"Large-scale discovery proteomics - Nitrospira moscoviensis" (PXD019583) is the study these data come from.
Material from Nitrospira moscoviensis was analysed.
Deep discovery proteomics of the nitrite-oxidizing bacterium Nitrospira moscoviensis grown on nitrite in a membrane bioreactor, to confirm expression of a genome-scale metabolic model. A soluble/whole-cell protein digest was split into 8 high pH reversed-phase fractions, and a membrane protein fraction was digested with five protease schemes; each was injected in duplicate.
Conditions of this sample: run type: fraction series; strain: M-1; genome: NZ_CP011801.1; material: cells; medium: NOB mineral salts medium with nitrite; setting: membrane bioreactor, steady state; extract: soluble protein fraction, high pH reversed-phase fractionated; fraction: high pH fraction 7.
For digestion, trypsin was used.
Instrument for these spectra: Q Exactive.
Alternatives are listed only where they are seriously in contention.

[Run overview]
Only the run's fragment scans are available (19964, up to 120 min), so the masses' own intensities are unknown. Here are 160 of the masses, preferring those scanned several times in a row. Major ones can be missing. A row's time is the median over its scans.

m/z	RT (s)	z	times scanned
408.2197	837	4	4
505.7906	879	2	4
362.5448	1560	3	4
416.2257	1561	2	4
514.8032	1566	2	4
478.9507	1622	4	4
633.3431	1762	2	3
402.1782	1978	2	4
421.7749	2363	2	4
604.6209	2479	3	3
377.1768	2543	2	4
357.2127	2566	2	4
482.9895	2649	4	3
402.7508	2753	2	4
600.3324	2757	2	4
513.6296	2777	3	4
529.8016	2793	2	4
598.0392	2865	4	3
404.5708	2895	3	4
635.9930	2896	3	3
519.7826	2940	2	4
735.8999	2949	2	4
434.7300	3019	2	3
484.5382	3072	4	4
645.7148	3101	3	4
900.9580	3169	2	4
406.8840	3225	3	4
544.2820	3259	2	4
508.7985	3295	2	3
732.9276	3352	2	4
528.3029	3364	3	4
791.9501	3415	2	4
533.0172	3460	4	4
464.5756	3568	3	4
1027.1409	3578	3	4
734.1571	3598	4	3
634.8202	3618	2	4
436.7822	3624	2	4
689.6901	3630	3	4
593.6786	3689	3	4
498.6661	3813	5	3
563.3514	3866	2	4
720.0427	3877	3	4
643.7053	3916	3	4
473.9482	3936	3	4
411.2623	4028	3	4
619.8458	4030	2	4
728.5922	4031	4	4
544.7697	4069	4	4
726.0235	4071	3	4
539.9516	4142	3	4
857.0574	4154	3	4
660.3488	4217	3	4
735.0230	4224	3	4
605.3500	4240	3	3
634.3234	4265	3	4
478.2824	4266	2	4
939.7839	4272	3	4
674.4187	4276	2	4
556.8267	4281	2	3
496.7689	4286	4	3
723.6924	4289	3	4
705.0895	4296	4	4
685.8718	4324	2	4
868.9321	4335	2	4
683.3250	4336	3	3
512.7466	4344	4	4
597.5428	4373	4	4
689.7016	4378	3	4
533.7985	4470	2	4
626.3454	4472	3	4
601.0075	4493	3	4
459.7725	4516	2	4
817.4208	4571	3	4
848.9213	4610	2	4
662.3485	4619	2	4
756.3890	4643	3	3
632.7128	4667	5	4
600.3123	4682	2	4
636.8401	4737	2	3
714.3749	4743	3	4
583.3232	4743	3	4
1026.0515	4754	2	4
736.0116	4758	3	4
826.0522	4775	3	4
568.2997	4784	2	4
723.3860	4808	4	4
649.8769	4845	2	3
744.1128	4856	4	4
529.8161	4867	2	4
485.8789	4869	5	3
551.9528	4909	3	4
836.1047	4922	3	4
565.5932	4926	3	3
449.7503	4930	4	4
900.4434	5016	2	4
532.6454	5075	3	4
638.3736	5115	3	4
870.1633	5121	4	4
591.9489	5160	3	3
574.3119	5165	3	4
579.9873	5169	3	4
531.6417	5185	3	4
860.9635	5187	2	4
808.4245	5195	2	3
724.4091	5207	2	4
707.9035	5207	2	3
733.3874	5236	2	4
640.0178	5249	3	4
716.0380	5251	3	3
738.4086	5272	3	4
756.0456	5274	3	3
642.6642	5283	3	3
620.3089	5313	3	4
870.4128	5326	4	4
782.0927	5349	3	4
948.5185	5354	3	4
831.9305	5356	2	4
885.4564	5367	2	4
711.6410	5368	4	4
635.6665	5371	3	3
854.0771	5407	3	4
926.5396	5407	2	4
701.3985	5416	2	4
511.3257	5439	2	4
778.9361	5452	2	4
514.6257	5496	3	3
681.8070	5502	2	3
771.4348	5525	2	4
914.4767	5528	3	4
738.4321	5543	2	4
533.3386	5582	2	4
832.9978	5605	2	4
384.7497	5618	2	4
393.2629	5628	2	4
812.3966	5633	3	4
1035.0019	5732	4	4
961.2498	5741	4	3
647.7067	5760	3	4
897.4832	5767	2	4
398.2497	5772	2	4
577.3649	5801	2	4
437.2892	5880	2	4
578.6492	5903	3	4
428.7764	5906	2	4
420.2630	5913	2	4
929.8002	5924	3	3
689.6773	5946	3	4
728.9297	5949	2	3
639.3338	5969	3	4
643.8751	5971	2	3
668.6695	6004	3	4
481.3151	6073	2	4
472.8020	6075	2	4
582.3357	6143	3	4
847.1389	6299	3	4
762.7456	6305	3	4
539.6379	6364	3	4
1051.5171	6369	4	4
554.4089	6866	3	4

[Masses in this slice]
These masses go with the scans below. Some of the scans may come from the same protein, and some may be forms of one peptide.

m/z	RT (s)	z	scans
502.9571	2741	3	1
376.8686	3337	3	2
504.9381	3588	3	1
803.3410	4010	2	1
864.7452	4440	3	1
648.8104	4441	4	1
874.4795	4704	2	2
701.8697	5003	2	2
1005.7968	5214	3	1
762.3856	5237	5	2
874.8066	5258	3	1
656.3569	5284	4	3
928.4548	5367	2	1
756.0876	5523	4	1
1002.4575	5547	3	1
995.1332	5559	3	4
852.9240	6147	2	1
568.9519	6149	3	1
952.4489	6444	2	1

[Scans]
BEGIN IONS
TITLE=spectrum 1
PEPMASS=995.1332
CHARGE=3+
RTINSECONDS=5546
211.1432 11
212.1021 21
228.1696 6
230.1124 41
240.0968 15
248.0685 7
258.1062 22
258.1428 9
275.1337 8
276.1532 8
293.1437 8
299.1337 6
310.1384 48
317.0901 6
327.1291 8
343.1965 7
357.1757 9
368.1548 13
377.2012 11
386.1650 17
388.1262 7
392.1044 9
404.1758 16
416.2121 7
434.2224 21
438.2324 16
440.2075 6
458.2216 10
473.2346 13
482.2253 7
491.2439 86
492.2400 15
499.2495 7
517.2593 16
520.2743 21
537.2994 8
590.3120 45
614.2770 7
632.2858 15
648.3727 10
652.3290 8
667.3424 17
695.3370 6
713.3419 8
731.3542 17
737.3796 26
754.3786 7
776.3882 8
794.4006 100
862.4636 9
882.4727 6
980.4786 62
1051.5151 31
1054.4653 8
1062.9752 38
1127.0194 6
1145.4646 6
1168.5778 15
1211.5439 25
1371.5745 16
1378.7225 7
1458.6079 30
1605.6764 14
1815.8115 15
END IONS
Plausible peptides:
#1 SSTQLDVKPPDPLFSC[+57.0215]C[+57.0215]AWGFVGGTEK (confident)
Source protein: Uncharacterized protein (NITMOv2_4476, A0A0K2GIT2)
Fragment ions: 211.14: internal-PL; 212.10: internal-TQ-H2O; 228.17: internal-VK; 230.11: internal-TQ; 248.07: internal-SC[+57.0215]; 258.11: b3-H2O; 258.14: y2-H2O; 276.15: y2; 310.14: internal-PPD; 343.20: internal-TQL; 357.18: internal-QLD; 377.20: y3; 386.17: b4-H2O; 392.10: internal-C[+57.0215]C[+57.0215]A; 404.18: b4; 416.21: y4-H2O; 434.22: y4; 438.23: internal-KPPD; 458.22: internal-TQLD; 473.23: y5-H2O; 482.23: y9-NH3++; 491.24: y5; 499.25: b5-H2O; 517.26: b5; 520.27: internal-PPDPL; 590.31: y6; 614.28: b6-H2O; 632.29: b6; 667.34: internal-PPDPLF; 713.34: b7-H2O; 731.35: b7; 737.38: y7; 776.39: y8-H2O; 794.40: y8; 980.48: y9; 1051.52: y10; 1054.47: y19-NH3++; 1062.98: y19++; 1127.02: y20++; 1168.58: b11; 1211.54: y11; 1371.57: y12; 1378.72: b13; 1458.61: y13; 1605.68: y14; 1815.81: y16

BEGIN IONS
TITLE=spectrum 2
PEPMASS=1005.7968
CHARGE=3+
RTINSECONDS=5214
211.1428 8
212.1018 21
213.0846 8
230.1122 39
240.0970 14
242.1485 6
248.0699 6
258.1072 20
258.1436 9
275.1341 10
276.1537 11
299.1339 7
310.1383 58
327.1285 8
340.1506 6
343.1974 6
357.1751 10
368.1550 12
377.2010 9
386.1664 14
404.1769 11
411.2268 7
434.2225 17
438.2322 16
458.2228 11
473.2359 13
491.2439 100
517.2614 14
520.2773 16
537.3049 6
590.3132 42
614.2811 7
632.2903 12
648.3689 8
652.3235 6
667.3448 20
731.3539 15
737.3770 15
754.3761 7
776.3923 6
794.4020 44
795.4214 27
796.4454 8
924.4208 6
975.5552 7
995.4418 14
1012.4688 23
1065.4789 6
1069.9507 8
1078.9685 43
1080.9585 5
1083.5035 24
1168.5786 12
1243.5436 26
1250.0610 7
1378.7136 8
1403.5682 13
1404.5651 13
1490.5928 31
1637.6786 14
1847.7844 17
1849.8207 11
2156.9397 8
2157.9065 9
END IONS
Compared with scan 1, this peptide measures about 31.99 Da heavier. Recurring here: scan 1's b13, y2, y3, y4, y5, y6, y7 and y8. Moved by the same mass: scan 1's y9 to 1012.47, y10 to 1083.50, y11 to 1243.54, y12 to 1403.57, y13 to 1490.59.
Plausible peptides:
#1 SSTQLDVKPPDPLFSC[+57.0215]C[+57.0215]AW[+31.9898]GFVGGTEK (fairly confident)
Source protein: Uncharacterized protein (NITMOv2_4476, A0A0K2GIT2)
Fragment ions: 211.14: internal-PL; 212.10: internal-TQ-H2O; 213.08: internal-PD; 230.11: internal-TQ; 242.15: internal-QL; 248.07: internal-SC[+57.0215]; 258.11: b3-H2O; 258.14: y2-H2O; 276.15: y2; 310.14: internal-PPD; 343.20: internal-TQL; 357.18: internal-QLD; 377.20: y3; 386.17: b4-H2O; 404.18: b4; 434.22: y4; 438.23: internal-KPPD; 458.22: internal-TQLD; 473.24: y5-H2O; 491.24: y5; 517.26: b5; 520.28: internal-PPDPL; 590.31: y6; 614.28: b6-H2O; 632.29: b6; 667.34: internal-PPDPLF; 731.35: b7; 737.38: y7; 776.39: y8-H2O; 794.40: y8; 995.44: y9-NH3; 1012.47: y9; 1069.95: y19-H2O++; 1078.97: y19++; 1083.50: y10; 1168.58: b11; 1243.54: y11; 1250.06: y22++; 1378.71: b13; 1403.57: y12; 1404.57: y12 13C; 1490.59: y13; 1637.68: y14; 1847.78: y16; 2156.94: y19

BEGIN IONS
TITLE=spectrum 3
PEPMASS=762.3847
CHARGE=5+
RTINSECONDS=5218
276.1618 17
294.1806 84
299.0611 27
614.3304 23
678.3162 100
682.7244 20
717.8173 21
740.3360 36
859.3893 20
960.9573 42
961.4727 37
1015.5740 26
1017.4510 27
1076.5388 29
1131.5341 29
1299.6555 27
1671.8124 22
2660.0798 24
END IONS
Plausible peptides: unidentified

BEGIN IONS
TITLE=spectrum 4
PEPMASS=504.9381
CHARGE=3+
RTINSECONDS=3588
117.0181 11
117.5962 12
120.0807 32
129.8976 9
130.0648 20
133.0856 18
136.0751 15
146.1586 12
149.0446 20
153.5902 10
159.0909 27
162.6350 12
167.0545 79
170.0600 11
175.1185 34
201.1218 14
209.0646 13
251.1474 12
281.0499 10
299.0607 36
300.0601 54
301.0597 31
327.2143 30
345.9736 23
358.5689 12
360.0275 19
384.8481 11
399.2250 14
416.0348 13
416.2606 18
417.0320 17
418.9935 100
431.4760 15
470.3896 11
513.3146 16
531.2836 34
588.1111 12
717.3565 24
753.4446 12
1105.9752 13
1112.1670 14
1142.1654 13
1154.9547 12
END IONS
Plausible peptides:
#1 DLRKPWWDQIR (confident)
Source protein: Acetolactate synthase (ilvI, A0A0K2G8J7)
Fragment ions: 159.09: W immonium; 175.12: y1; 201.12: a2; 416.26: y3; 513.31: b4; 531.28: y4; 717.36: y5

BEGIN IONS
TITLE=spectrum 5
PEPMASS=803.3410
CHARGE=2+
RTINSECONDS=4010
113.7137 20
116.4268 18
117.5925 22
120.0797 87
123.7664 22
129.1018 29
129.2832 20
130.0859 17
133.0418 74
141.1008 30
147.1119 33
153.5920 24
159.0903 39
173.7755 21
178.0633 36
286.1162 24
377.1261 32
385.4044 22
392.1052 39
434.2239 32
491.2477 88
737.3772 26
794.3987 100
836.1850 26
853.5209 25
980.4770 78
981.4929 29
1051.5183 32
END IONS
Against scan 1, the neutral mass is about 1377.71 Da lighter. Shared peaks include that scan's y4, y5, y7, y8, y9 and y10.
Plausible peptides:
#1 FSC[+57.0215]C[+57.0215]AWGFVGGTEK (confident)
Source protein: Uncharacterized protein (NITMOv2_4476, A0A0K2GIT2)
Fragment ions: 120.08: F immonium; 129.10: y1-H2O; 130.09: y1-NH3; 133.04: C(cam) immonium; 147.11: y1; 159.09: W immonium; 377.13: b3-H2O; 392.11: internal-C[+57.0215]C[+57.0215]A; 434.22: y4; 491.25: y5; 737.38: y7; 794.40: y8; 980.48: y9; 1051.52: y10

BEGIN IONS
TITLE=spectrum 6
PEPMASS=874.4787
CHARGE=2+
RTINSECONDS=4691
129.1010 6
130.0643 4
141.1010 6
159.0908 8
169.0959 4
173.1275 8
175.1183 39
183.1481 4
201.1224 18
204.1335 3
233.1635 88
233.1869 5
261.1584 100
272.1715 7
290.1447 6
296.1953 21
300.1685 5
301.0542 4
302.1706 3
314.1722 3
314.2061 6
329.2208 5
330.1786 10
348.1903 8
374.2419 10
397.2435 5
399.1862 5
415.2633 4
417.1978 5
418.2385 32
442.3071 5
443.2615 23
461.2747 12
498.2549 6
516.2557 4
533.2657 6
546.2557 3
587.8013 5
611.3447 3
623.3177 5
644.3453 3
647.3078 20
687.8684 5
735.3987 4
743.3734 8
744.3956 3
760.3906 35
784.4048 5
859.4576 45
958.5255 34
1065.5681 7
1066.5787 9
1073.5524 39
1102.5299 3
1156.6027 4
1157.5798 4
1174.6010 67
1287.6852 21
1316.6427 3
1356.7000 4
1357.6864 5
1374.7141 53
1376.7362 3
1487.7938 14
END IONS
Plausible peptides:
#1 LFISLTDVVINDKDR (confident)
Source protein: Uncharacterized protein (NITMOv2_4189, A0A0K2GI85)
Fragment ions: 173.13: internal-IS-CO; 175.12: y1; 201.12: internal-IS; 233.16: a2; 261.16: b2; 290.14: y2; 296.20: internal-ISL-H2O; 302.17: internal-SLT; 314.17: internal-DVV; 314.21: internal-ISL; 330.18: internal-FIS-H2O; 348.19: internal-FIS; 374.24: b3; 417.20: internal-SLTD; 418.24: y3; 443.26: b4-H2O; 461.27: b4; 533.27: y4; 587.80: y10++; 644.35: y11++; 647.31: y5; 735.40: y13-H2O++; 744.40: y13++; 760.39: y6; 859.46: y7; 958.53: y8; 1073.55: y9; 1157.58: y10-NH3; 1174.60: y10; 1287.69: y11; 1356.70: y12-H2O; 1357.69: y12-NH3; 1374.71: y12; 1487.79: y13

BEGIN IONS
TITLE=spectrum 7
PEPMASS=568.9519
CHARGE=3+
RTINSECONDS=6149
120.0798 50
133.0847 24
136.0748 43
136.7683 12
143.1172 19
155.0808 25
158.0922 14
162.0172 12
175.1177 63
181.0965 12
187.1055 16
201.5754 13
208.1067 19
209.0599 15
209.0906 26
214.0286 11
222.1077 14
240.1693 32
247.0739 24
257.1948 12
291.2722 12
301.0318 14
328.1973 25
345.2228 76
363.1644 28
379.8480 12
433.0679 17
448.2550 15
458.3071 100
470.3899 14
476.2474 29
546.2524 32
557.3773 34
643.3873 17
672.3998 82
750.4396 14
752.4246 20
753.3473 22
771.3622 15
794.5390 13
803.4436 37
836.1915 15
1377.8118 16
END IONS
Plausible peptides:
#1 QPPGLYDMMDVLGLR (confident)
Source protein: 4-hydroxy-tetrahydrodipicolinate reductase (dapB, A0A0K2G7A9)
Fragment ions: 136.07: Y immonium; 155.08: internal-PG; 158.09: y1-NH3; 175.12: y1; 208.11: b2-H2O; 209.09: b2-NH3; 247.07: internal-DM; 328.20: y3-NH3; 345.22: y3; 363.16: b4-NH3; 458.31: y4; 476.25: b5-NH3; 546.25: internal-PGLYD; 557.38: y5; 672.40: y6; 753.35: b7-H2O; 771.36: b7; 803.44: y7

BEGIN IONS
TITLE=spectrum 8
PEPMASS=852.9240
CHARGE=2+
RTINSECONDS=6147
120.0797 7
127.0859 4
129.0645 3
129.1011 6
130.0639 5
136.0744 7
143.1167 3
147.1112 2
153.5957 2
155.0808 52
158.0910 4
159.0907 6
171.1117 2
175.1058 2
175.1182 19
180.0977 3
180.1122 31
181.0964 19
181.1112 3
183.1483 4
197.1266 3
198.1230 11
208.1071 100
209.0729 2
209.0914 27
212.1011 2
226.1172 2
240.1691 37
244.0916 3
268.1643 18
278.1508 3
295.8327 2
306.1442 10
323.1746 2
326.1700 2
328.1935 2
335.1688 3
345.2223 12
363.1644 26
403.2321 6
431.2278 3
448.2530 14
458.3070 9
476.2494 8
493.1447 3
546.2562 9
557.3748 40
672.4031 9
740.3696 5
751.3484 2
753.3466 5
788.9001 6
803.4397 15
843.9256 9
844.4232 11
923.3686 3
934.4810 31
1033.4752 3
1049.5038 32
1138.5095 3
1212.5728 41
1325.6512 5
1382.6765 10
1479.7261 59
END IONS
Same neutral mass as scan 7, at another charge and at about the same time. Recurring here: scan 7's y1, y3, y4, y5, y6 and y7.
Plausible peptides:
#1 QPPGLYDMMDVLGLR (confident)
Source protein: 4-hydroxy-tetrahydrodipicolinate reductase (dapB, A0A0K2G7A9)
Fragment ions: 127.09: internal-PG-CO; 136.07: Y immonium; 143.12: internal-GL-CO; 155.08: internal-PG; 158.09: y1-NH3; 171.11: internal-GL; 175.12: y1; 198.12: a2; 208.11: b2-H2O; 209.09: b2-NH3; 226.12: b2; 268.16: internal-PGL; 306.14: b3-NH3; 323.17: b3; 328.19: y3-NH3; 345.22: y3; 363.16: b4-NH3; 431.23: internal-PGLY; 458.31: y4; 476.25: b5-NH3; 546.26: internal-PGLYD; 557.37: y5; 672.40: y6; 740.37: y13++; 753.35: b7-H2O; 788.90: y14++; 803.44: y7; 843.93: precursor-H2O++; 844.42: precursor-H2O++ 13C; 934.48: y8; 1049.50: y9; 1212.57: y10; 1325.65: y11; 1382.68: y12; 1479.73: y13

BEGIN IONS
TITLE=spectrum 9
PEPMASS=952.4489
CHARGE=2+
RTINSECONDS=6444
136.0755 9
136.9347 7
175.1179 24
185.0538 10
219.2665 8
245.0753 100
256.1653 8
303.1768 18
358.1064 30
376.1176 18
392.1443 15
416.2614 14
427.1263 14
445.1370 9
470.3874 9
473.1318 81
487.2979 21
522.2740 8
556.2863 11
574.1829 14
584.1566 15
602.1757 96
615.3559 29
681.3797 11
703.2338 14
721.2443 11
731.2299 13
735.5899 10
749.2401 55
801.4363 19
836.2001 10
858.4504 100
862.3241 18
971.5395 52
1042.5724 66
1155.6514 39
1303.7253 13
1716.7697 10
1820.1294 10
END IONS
Plausible peptides:
#1 [-17.0265]-QDMDEFLALGWQAIQR (confident)
Source protein: Ribonuclease PH (rph, A0A0K2GCU8)
Fragment ions: 175.12: y1; 245.08: internal-DE; 303.18: y2; 358.11: b3; 376.12: internal-MDE; 392.14: internal-DEF; 416.26: y3; 445.14: a4; 473.13: b4; 487.30: y4; 574.18: a5; 584.16: b5-H2O; 602.18: b5; 615.36: y5; 721.24: a6; 731.23: b6-H2O; 749.24: b6; 801.44: y6; 858.45: y7; 862.32: b7; 971.54: y8; 1042.57: y9; 1155.65: y10

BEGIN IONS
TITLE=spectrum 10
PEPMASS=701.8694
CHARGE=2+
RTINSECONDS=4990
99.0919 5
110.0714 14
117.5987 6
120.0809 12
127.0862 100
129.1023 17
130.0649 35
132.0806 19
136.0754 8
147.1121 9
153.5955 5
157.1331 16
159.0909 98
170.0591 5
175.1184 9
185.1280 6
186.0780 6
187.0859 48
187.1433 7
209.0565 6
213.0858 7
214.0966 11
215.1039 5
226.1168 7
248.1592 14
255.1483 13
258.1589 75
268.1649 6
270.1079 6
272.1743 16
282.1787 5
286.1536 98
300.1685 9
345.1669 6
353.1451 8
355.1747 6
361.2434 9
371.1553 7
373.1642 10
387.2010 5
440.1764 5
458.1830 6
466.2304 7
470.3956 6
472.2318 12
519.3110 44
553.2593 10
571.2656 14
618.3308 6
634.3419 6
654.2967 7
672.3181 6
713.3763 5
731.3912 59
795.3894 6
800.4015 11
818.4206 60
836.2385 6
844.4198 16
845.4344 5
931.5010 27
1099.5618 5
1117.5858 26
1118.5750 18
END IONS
Plausible peptides:
#1 VWWLSPDGTLTK (confident)
Source protein: Uncharacterized protein (NITMOv2_1154, A0A0K2G9G9)
Fragment ions: 129.10: y1-H2O; 147.11: y1; 159.09: W immonium; 213.09: internal-PD; 248.16: y2; 258.16: a2; 270.11: internal-PDG; 272.17: internal-WL-CO; 286.15: b2; 300.17: internal-WL; 345.17: internal-WW-CO; 361.24: y3; 371.16: internal-PDGT; 373.16: internal-WW; 387.20: internal-WLS; 472.23: b3; 519.31: y5; 634.34: y6; 713.38: y7-H2O; 731.39: y7; 818.42: y8; 931.50: y9; 1117.59: y10

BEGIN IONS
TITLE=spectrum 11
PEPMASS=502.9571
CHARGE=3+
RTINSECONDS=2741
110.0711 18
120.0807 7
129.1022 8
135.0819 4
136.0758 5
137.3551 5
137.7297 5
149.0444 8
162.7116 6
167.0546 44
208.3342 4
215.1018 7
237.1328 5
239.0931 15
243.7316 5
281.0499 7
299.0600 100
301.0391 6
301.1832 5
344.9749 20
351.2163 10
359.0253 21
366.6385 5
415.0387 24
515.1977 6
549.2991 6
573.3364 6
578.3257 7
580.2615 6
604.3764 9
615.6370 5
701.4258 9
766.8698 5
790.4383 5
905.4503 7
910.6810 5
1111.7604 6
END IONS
Plausible peptides:
#1 IIHVDIDPTSIRK (fairly confident)
Source protein: Acetolactate synthase (ilvI, A0A0K2G8J7)
Fragment ions: 110.07: H immonium; 129.10: y1-H2O; 351.22: y6++; 578.33: b5; 604.38: y5; 701.43: y6

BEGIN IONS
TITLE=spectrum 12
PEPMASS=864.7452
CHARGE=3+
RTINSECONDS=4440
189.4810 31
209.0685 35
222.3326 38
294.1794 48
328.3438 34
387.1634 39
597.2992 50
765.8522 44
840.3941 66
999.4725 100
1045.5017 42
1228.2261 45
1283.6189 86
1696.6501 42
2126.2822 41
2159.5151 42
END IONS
Plausible peptides:
#1 DRDPIVSTDVGQHQMWAAQYFK (fairly confident)
Source protein: Acetolactate synthase (ilvI, A0A0K2G8J7)
Fragment ions: 294.18: y2; 387.16: b3; 597.30: b5; 840.39: b15++; 999.47: b9; 1283.62: b12

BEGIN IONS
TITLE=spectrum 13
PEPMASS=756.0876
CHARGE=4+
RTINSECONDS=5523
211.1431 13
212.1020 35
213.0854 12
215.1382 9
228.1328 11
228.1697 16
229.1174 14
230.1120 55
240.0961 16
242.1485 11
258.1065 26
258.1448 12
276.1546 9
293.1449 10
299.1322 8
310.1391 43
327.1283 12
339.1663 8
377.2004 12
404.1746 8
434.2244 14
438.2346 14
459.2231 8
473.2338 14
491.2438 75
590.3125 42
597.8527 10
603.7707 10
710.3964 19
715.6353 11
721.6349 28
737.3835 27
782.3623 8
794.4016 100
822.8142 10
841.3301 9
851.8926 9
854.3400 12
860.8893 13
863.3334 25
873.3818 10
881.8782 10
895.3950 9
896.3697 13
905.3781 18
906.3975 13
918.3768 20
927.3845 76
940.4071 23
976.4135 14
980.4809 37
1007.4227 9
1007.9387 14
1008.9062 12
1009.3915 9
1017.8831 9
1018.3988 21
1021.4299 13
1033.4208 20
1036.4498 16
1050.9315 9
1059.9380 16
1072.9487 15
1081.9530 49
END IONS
Against scan 1, this peptide measures about 37.94 Da heavier. Recurring here: scan 1's y2, y3, y4, y5, y6, y7, y8 and y9. Moved by the same mass, divided by the ion's charge: scan 1's y19++ to 1081.95.
Plausible peptides:
#1 SSTQLDVKPPDPLFSC[+57.0215]C[+57.0215]AWGFVGGTEK plus a calcium ion in place of two protons (+37.947 Da), site not determined (fairly confident)
Source protein: Uncharacterized protein (NITMOv2_4476, A0A0K2GIT2)
Fragment ions: 258.11: b3-H2O; 258.14: y2-H2O; 276.15: y2; 377.20: y3; 404.17: b4; 434.22: y4; 473.23: y5-H2O; 491.24: y5; 590.31: y6; 603.77: b11++; 737.38: y7; 782.36: b14++; 794.40: y8; 873.38: y23+++; 980.48: y9; 1021.43: b18++; 1033.42: y18++; 1072.95: y19-H2O++; 1081.95: y19++

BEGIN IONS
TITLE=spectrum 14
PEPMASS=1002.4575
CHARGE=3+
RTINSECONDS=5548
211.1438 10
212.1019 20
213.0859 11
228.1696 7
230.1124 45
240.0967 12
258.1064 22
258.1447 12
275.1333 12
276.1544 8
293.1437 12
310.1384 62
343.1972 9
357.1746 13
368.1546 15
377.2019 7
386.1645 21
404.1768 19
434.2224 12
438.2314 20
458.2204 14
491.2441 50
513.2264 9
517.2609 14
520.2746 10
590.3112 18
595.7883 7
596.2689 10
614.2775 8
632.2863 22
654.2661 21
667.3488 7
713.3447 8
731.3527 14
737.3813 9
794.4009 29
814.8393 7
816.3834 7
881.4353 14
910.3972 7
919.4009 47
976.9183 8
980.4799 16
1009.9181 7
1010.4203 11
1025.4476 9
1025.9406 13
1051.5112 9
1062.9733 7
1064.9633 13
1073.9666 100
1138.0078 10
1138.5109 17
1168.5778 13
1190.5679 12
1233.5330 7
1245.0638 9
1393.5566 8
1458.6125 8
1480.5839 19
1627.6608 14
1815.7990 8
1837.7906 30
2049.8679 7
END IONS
Plausible peptides: no confident match

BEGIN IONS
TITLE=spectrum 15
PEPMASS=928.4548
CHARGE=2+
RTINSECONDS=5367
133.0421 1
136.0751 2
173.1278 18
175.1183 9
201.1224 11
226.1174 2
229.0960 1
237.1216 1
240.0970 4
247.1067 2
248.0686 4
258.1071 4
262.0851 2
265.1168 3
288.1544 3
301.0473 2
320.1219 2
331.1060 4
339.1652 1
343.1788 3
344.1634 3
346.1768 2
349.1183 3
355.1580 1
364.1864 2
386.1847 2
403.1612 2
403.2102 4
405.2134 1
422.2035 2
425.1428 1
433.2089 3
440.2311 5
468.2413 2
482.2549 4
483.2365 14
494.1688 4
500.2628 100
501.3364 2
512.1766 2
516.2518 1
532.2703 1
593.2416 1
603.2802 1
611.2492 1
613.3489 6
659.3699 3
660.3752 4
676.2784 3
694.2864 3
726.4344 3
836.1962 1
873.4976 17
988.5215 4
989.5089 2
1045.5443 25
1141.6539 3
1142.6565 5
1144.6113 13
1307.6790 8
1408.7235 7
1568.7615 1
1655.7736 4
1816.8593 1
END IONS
Plausible peptides:
#1 TVSC[+57.0215]TYVGDFLIPPMR (confident)
Source protein: Uncharacterized protein (NITMOv2_4189, A0A0K2GI85)
Fragment ions: 133.04: C(cam) immonium; 136.08: Y immonium; 173.13: a2; 175.12: y1; 201.12: b2; 237.12: internal-TY-CO; 247.11: internal-TY-H2O; 248.07: internal-SC[+57.0215]; 262.09: internal-C[+57.0215]T; 265.12: internal-TY; 288.15: b3; 320.12: internal-GDF; 331.11: internal-SC[+57.0215]T-H2O; 346.18: internal-TYV-H2O; 349.12: internal-SC[+57.0215]T; 364.19: internal-TYV; 386.18: y3-NH3; 403.21: y3; 433.21: internal-GDFL; 482.25: y4-H2O; 483.24: y4-NH3; 500.26: y4; 512.18: internal-SC[+57.0215]TY; 613.35: y5; 694.29: b6-H2O; 726.43: y6; 873.50: y7; 988.52: y8; 1045.54: y9; 1144.61: y10; 1307.68: y11; 1408.72: y12; 1568.76: y13; 1655.77: y14

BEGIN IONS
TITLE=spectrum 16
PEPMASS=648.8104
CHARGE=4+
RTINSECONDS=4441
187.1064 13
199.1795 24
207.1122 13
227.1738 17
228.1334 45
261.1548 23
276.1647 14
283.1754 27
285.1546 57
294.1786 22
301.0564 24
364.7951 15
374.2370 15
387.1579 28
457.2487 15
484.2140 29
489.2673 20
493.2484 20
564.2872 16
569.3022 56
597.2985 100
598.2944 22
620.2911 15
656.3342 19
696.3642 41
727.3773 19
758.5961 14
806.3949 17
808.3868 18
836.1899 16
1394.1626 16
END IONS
Same neutral mass as scan 12, at another charge and at about the same time. Shared peaks include that scan's b3, b5 and y2.
Plausible peptides:
#1 DRDPIVSTDVGQHQMWAAQYFK (fairly confident)
Source protein: Acetolactate synthase (ilvI, A0A0K2G8J7)
Fragment ions: 285.15: internal-VGQ; 294.18: y2; 387.16: b3; 457.25: y3; 484.21: b4; 569.30: a5; 597.30: b5; 656.33: y5; 696.36: b6; 727.38: y6

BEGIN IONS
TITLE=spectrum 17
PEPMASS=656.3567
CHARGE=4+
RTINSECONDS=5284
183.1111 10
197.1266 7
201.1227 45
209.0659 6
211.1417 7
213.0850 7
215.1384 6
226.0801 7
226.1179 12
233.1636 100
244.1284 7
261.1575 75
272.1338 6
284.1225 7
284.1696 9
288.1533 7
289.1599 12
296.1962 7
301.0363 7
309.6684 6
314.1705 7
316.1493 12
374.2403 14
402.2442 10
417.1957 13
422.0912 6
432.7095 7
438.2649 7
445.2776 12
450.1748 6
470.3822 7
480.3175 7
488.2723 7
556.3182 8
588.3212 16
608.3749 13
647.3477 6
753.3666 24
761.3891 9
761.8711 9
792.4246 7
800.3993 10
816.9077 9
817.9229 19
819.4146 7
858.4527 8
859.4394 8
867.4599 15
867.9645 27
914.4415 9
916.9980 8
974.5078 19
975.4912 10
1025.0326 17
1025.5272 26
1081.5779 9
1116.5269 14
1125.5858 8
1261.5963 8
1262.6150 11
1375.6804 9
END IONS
Against scan 6, this peptide measures about 874.45 Da heavier. The peaks in common include scan 6's b2 and b3. Shifted by that mass, divided by the ion's charge: scan 6's y10++ to 1025.03 (y18++ here), y11++ to 1081.58 (y19++ here).
Plausible peptides:
#1 LFISLTDVVINDKDRSDFVAINK (fairly confident)
Source protein: Uncharacterized protein (NITMOv2_4189, A0A0K2GI85)
Fragment ions: 233.16: a2; 244.13: y2-NH3; 261.16: b2; 314.17: internal-DVV; 316.15: internal-TDV; 374.24: b3; 417.20: internal-SLTD; 445.28: y4; 761.39: y13++; 817.92: y14++; 858.45: y15-H2O++; 867.46: y15++; 867.96: y15++ 13C; 917.00: y16++; 974.51: y17++; 1025.03: y18++; 1025.53: y18++ 13C; 1081.58: y19++

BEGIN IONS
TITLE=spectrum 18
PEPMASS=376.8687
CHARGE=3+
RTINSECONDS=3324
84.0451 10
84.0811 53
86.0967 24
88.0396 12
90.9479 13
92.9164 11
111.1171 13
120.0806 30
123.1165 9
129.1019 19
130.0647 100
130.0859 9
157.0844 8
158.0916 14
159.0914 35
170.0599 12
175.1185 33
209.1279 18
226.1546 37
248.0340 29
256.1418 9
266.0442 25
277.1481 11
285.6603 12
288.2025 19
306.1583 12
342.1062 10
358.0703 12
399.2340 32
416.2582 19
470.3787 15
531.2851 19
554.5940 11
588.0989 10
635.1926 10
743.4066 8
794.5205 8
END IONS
Compared with scan 4, the neutral mass is about 384.21 Da lighter. Recurring here: that scan's y1, y3 and y4.
Plausible peptides:
#1 KPWWDQIR (confident)
Source protein: Acetolactate synthase (ilvI, A0A0K2G8J7)
Fragment ions: 84.05: Q-NH3 immonium; 84.08: K-NH3 immonium; 86.10: L/I immonium; 88.04: D immonium; 158.09: y1-NH3; 159.09: W immonium; 175.12: y1; 209.13: b2-NH3; 226.15: b2; 288.20: y2; 399.23: y3-NH3; 416.26: y3; 531.29: y4

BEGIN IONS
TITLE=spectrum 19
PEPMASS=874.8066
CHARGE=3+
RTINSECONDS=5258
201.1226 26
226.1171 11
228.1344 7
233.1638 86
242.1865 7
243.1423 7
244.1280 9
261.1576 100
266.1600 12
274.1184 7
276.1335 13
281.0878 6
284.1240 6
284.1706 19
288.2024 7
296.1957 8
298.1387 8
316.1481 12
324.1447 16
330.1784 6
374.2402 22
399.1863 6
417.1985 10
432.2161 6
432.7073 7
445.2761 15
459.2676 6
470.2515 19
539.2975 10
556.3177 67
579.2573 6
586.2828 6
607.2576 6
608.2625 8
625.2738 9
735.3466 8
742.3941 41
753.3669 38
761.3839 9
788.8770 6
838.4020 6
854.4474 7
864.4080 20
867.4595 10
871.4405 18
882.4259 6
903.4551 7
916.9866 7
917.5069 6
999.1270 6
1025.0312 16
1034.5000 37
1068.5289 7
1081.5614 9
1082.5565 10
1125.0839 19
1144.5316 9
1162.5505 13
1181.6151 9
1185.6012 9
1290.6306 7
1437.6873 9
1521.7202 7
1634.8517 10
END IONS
Same neutral mass as scan 17, at another charge and at about the same time. Shared peaks include that scan's b2, b3, y4, y13++, y15++, y16++, y18++ and y19++.
Plausible peptides:
#1 LFISLTDVVINDKDRSDFVAINK (confident)
Source protein: Uncharacterized protein (NITMOv2_4189, A0A0K2GI85)
Fragment ions: 233.16: a2; 243.14: y2-H2O; 244.13: y2-NH3; 261.16: b2; 298.14: internal-TDV-H2O; 316.15: internal-TDV; 374.24: b3; 445.28: y4; 761.38: y13++; 867.46: y15++; 916.99: y16++; 1025.03: y18++; 1081.56: y19++; 1125.08: b20++; 1181.62: b21++; 1634.85: y14
Another precursor seems to contribute: IKEVSPEAMTVFQQYEWPGNIR (3+), giving 242.19: b2; 288.20: y2; 556.32: y5; 742.39: y6; 871.44: y7; 1034.50: y8; 1162.55: y9; 1185.60: b11; 1437.69: y11

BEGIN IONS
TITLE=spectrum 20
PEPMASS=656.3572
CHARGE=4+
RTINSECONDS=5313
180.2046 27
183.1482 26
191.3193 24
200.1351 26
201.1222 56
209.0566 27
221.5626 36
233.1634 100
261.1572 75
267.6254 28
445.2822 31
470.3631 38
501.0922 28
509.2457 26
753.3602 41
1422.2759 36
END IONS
Plausible peptides:
#1 LFISLTDVVINDKDRSDFVAINK (tentative)
Source protein: Uncharacterized protein (NITMOv2_4189, A0A0K2GI85), if the peptide is right
Fragment ions: 233.16: a2; 261.16: b2; 445.28: y4

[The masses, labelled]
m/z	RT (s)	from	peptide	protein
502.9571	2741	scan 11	IIHVDIDPTSIRK	ilvI
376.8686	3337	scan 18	KPWWDQIR	ilvI
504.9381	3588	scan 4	DLRKPWWDQIR	ilvI
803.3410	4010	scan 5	FSC[+57.0215]C[+57.0215]AWGFVGGTEK	Uncharacterized protein (A0A0K2GIT2)
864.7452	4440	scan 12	DRDPIVSTDVGQHQMWAAQYFK	ilvI
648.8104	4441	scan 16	DRDPIVSTDVGQHQMWAAQYFK	ilvI
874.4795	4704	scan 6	LFISLTDVVINDKDR	Uncharacterized protein (A0A0K2GI85)
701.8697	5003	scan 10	VWWLSPDGTLTK	Uncharacterized protein (A0A0K2G9G9)
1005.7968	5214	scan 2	SSTQLDVKPPDPLFSC[+57.0215]C[+57.0215]AW[+31.9898]GFVGGTEK	Uncharacterized protein (A0A0K2GIT2)
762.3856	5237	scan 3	unlabelled	-
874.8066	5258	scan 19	LFISLTDVVINDKDRSDFVAINK	Uncharacterized protein (A0A0K2GI85)
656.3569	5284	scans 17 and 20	LFISLTDVVINDKDRSDFVAINK	Uncharacterized protein (A0A0K2GI85)
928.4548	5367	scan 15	TVSC[+57.0215]TYVGDFLIPPMR	Uncharacterized protein (A0A0K2GI85)
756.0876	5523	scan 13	SSTQLDVKPPDPLFSC[+57.0215]C[+57.0215]AWGFVGGTEK with a calcium ion in place of two protons (+37.947 Da) (unlocalised)	Uncharacterized protein (A0A0K2GIT2)
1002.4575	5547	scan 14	unlabelled	-
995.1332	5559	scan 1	SSTQLDVKPPDPLFSC[+57.0215]C[+57.0215]AWGFVGGTEK	Uncharacterized protein (A0A0K2GIT2)
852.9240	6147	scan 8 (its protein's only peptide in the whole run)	QPPGLYDMMDVLGLR	dapB (rests on one peptide)
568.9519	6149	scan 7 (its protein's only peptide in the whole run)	QPPGLYDMMDVLGLR	dapB (rests on one peptide)
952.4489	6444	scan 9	[-17.0265]-QDMDEFLALGWQAIQR	rph

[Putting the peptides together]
- Scans 1, 2, 5 and 13: 2 peptides of Uncharacterized protein (NITMOv2_4476, A0A0K2GIT2). These scans cover residues 90-116 of its 169 residues.
- Scans 4, 11, 12, 16 and 18: 4 peptides of Acetolactate synthase (ilvI, A0A0K2G8J7). These scans cover residues 297-309, 342-352 and 385-406 of its 591 residues.
- Scans 6, 15, 17 and 19: 3 peptides of Uncharacterized protein (NITMOv2_4189, A0A0K2GI85). These scans cover residues 14-29 and 42-64 of its 73 residues. Scan 20 may belong here too.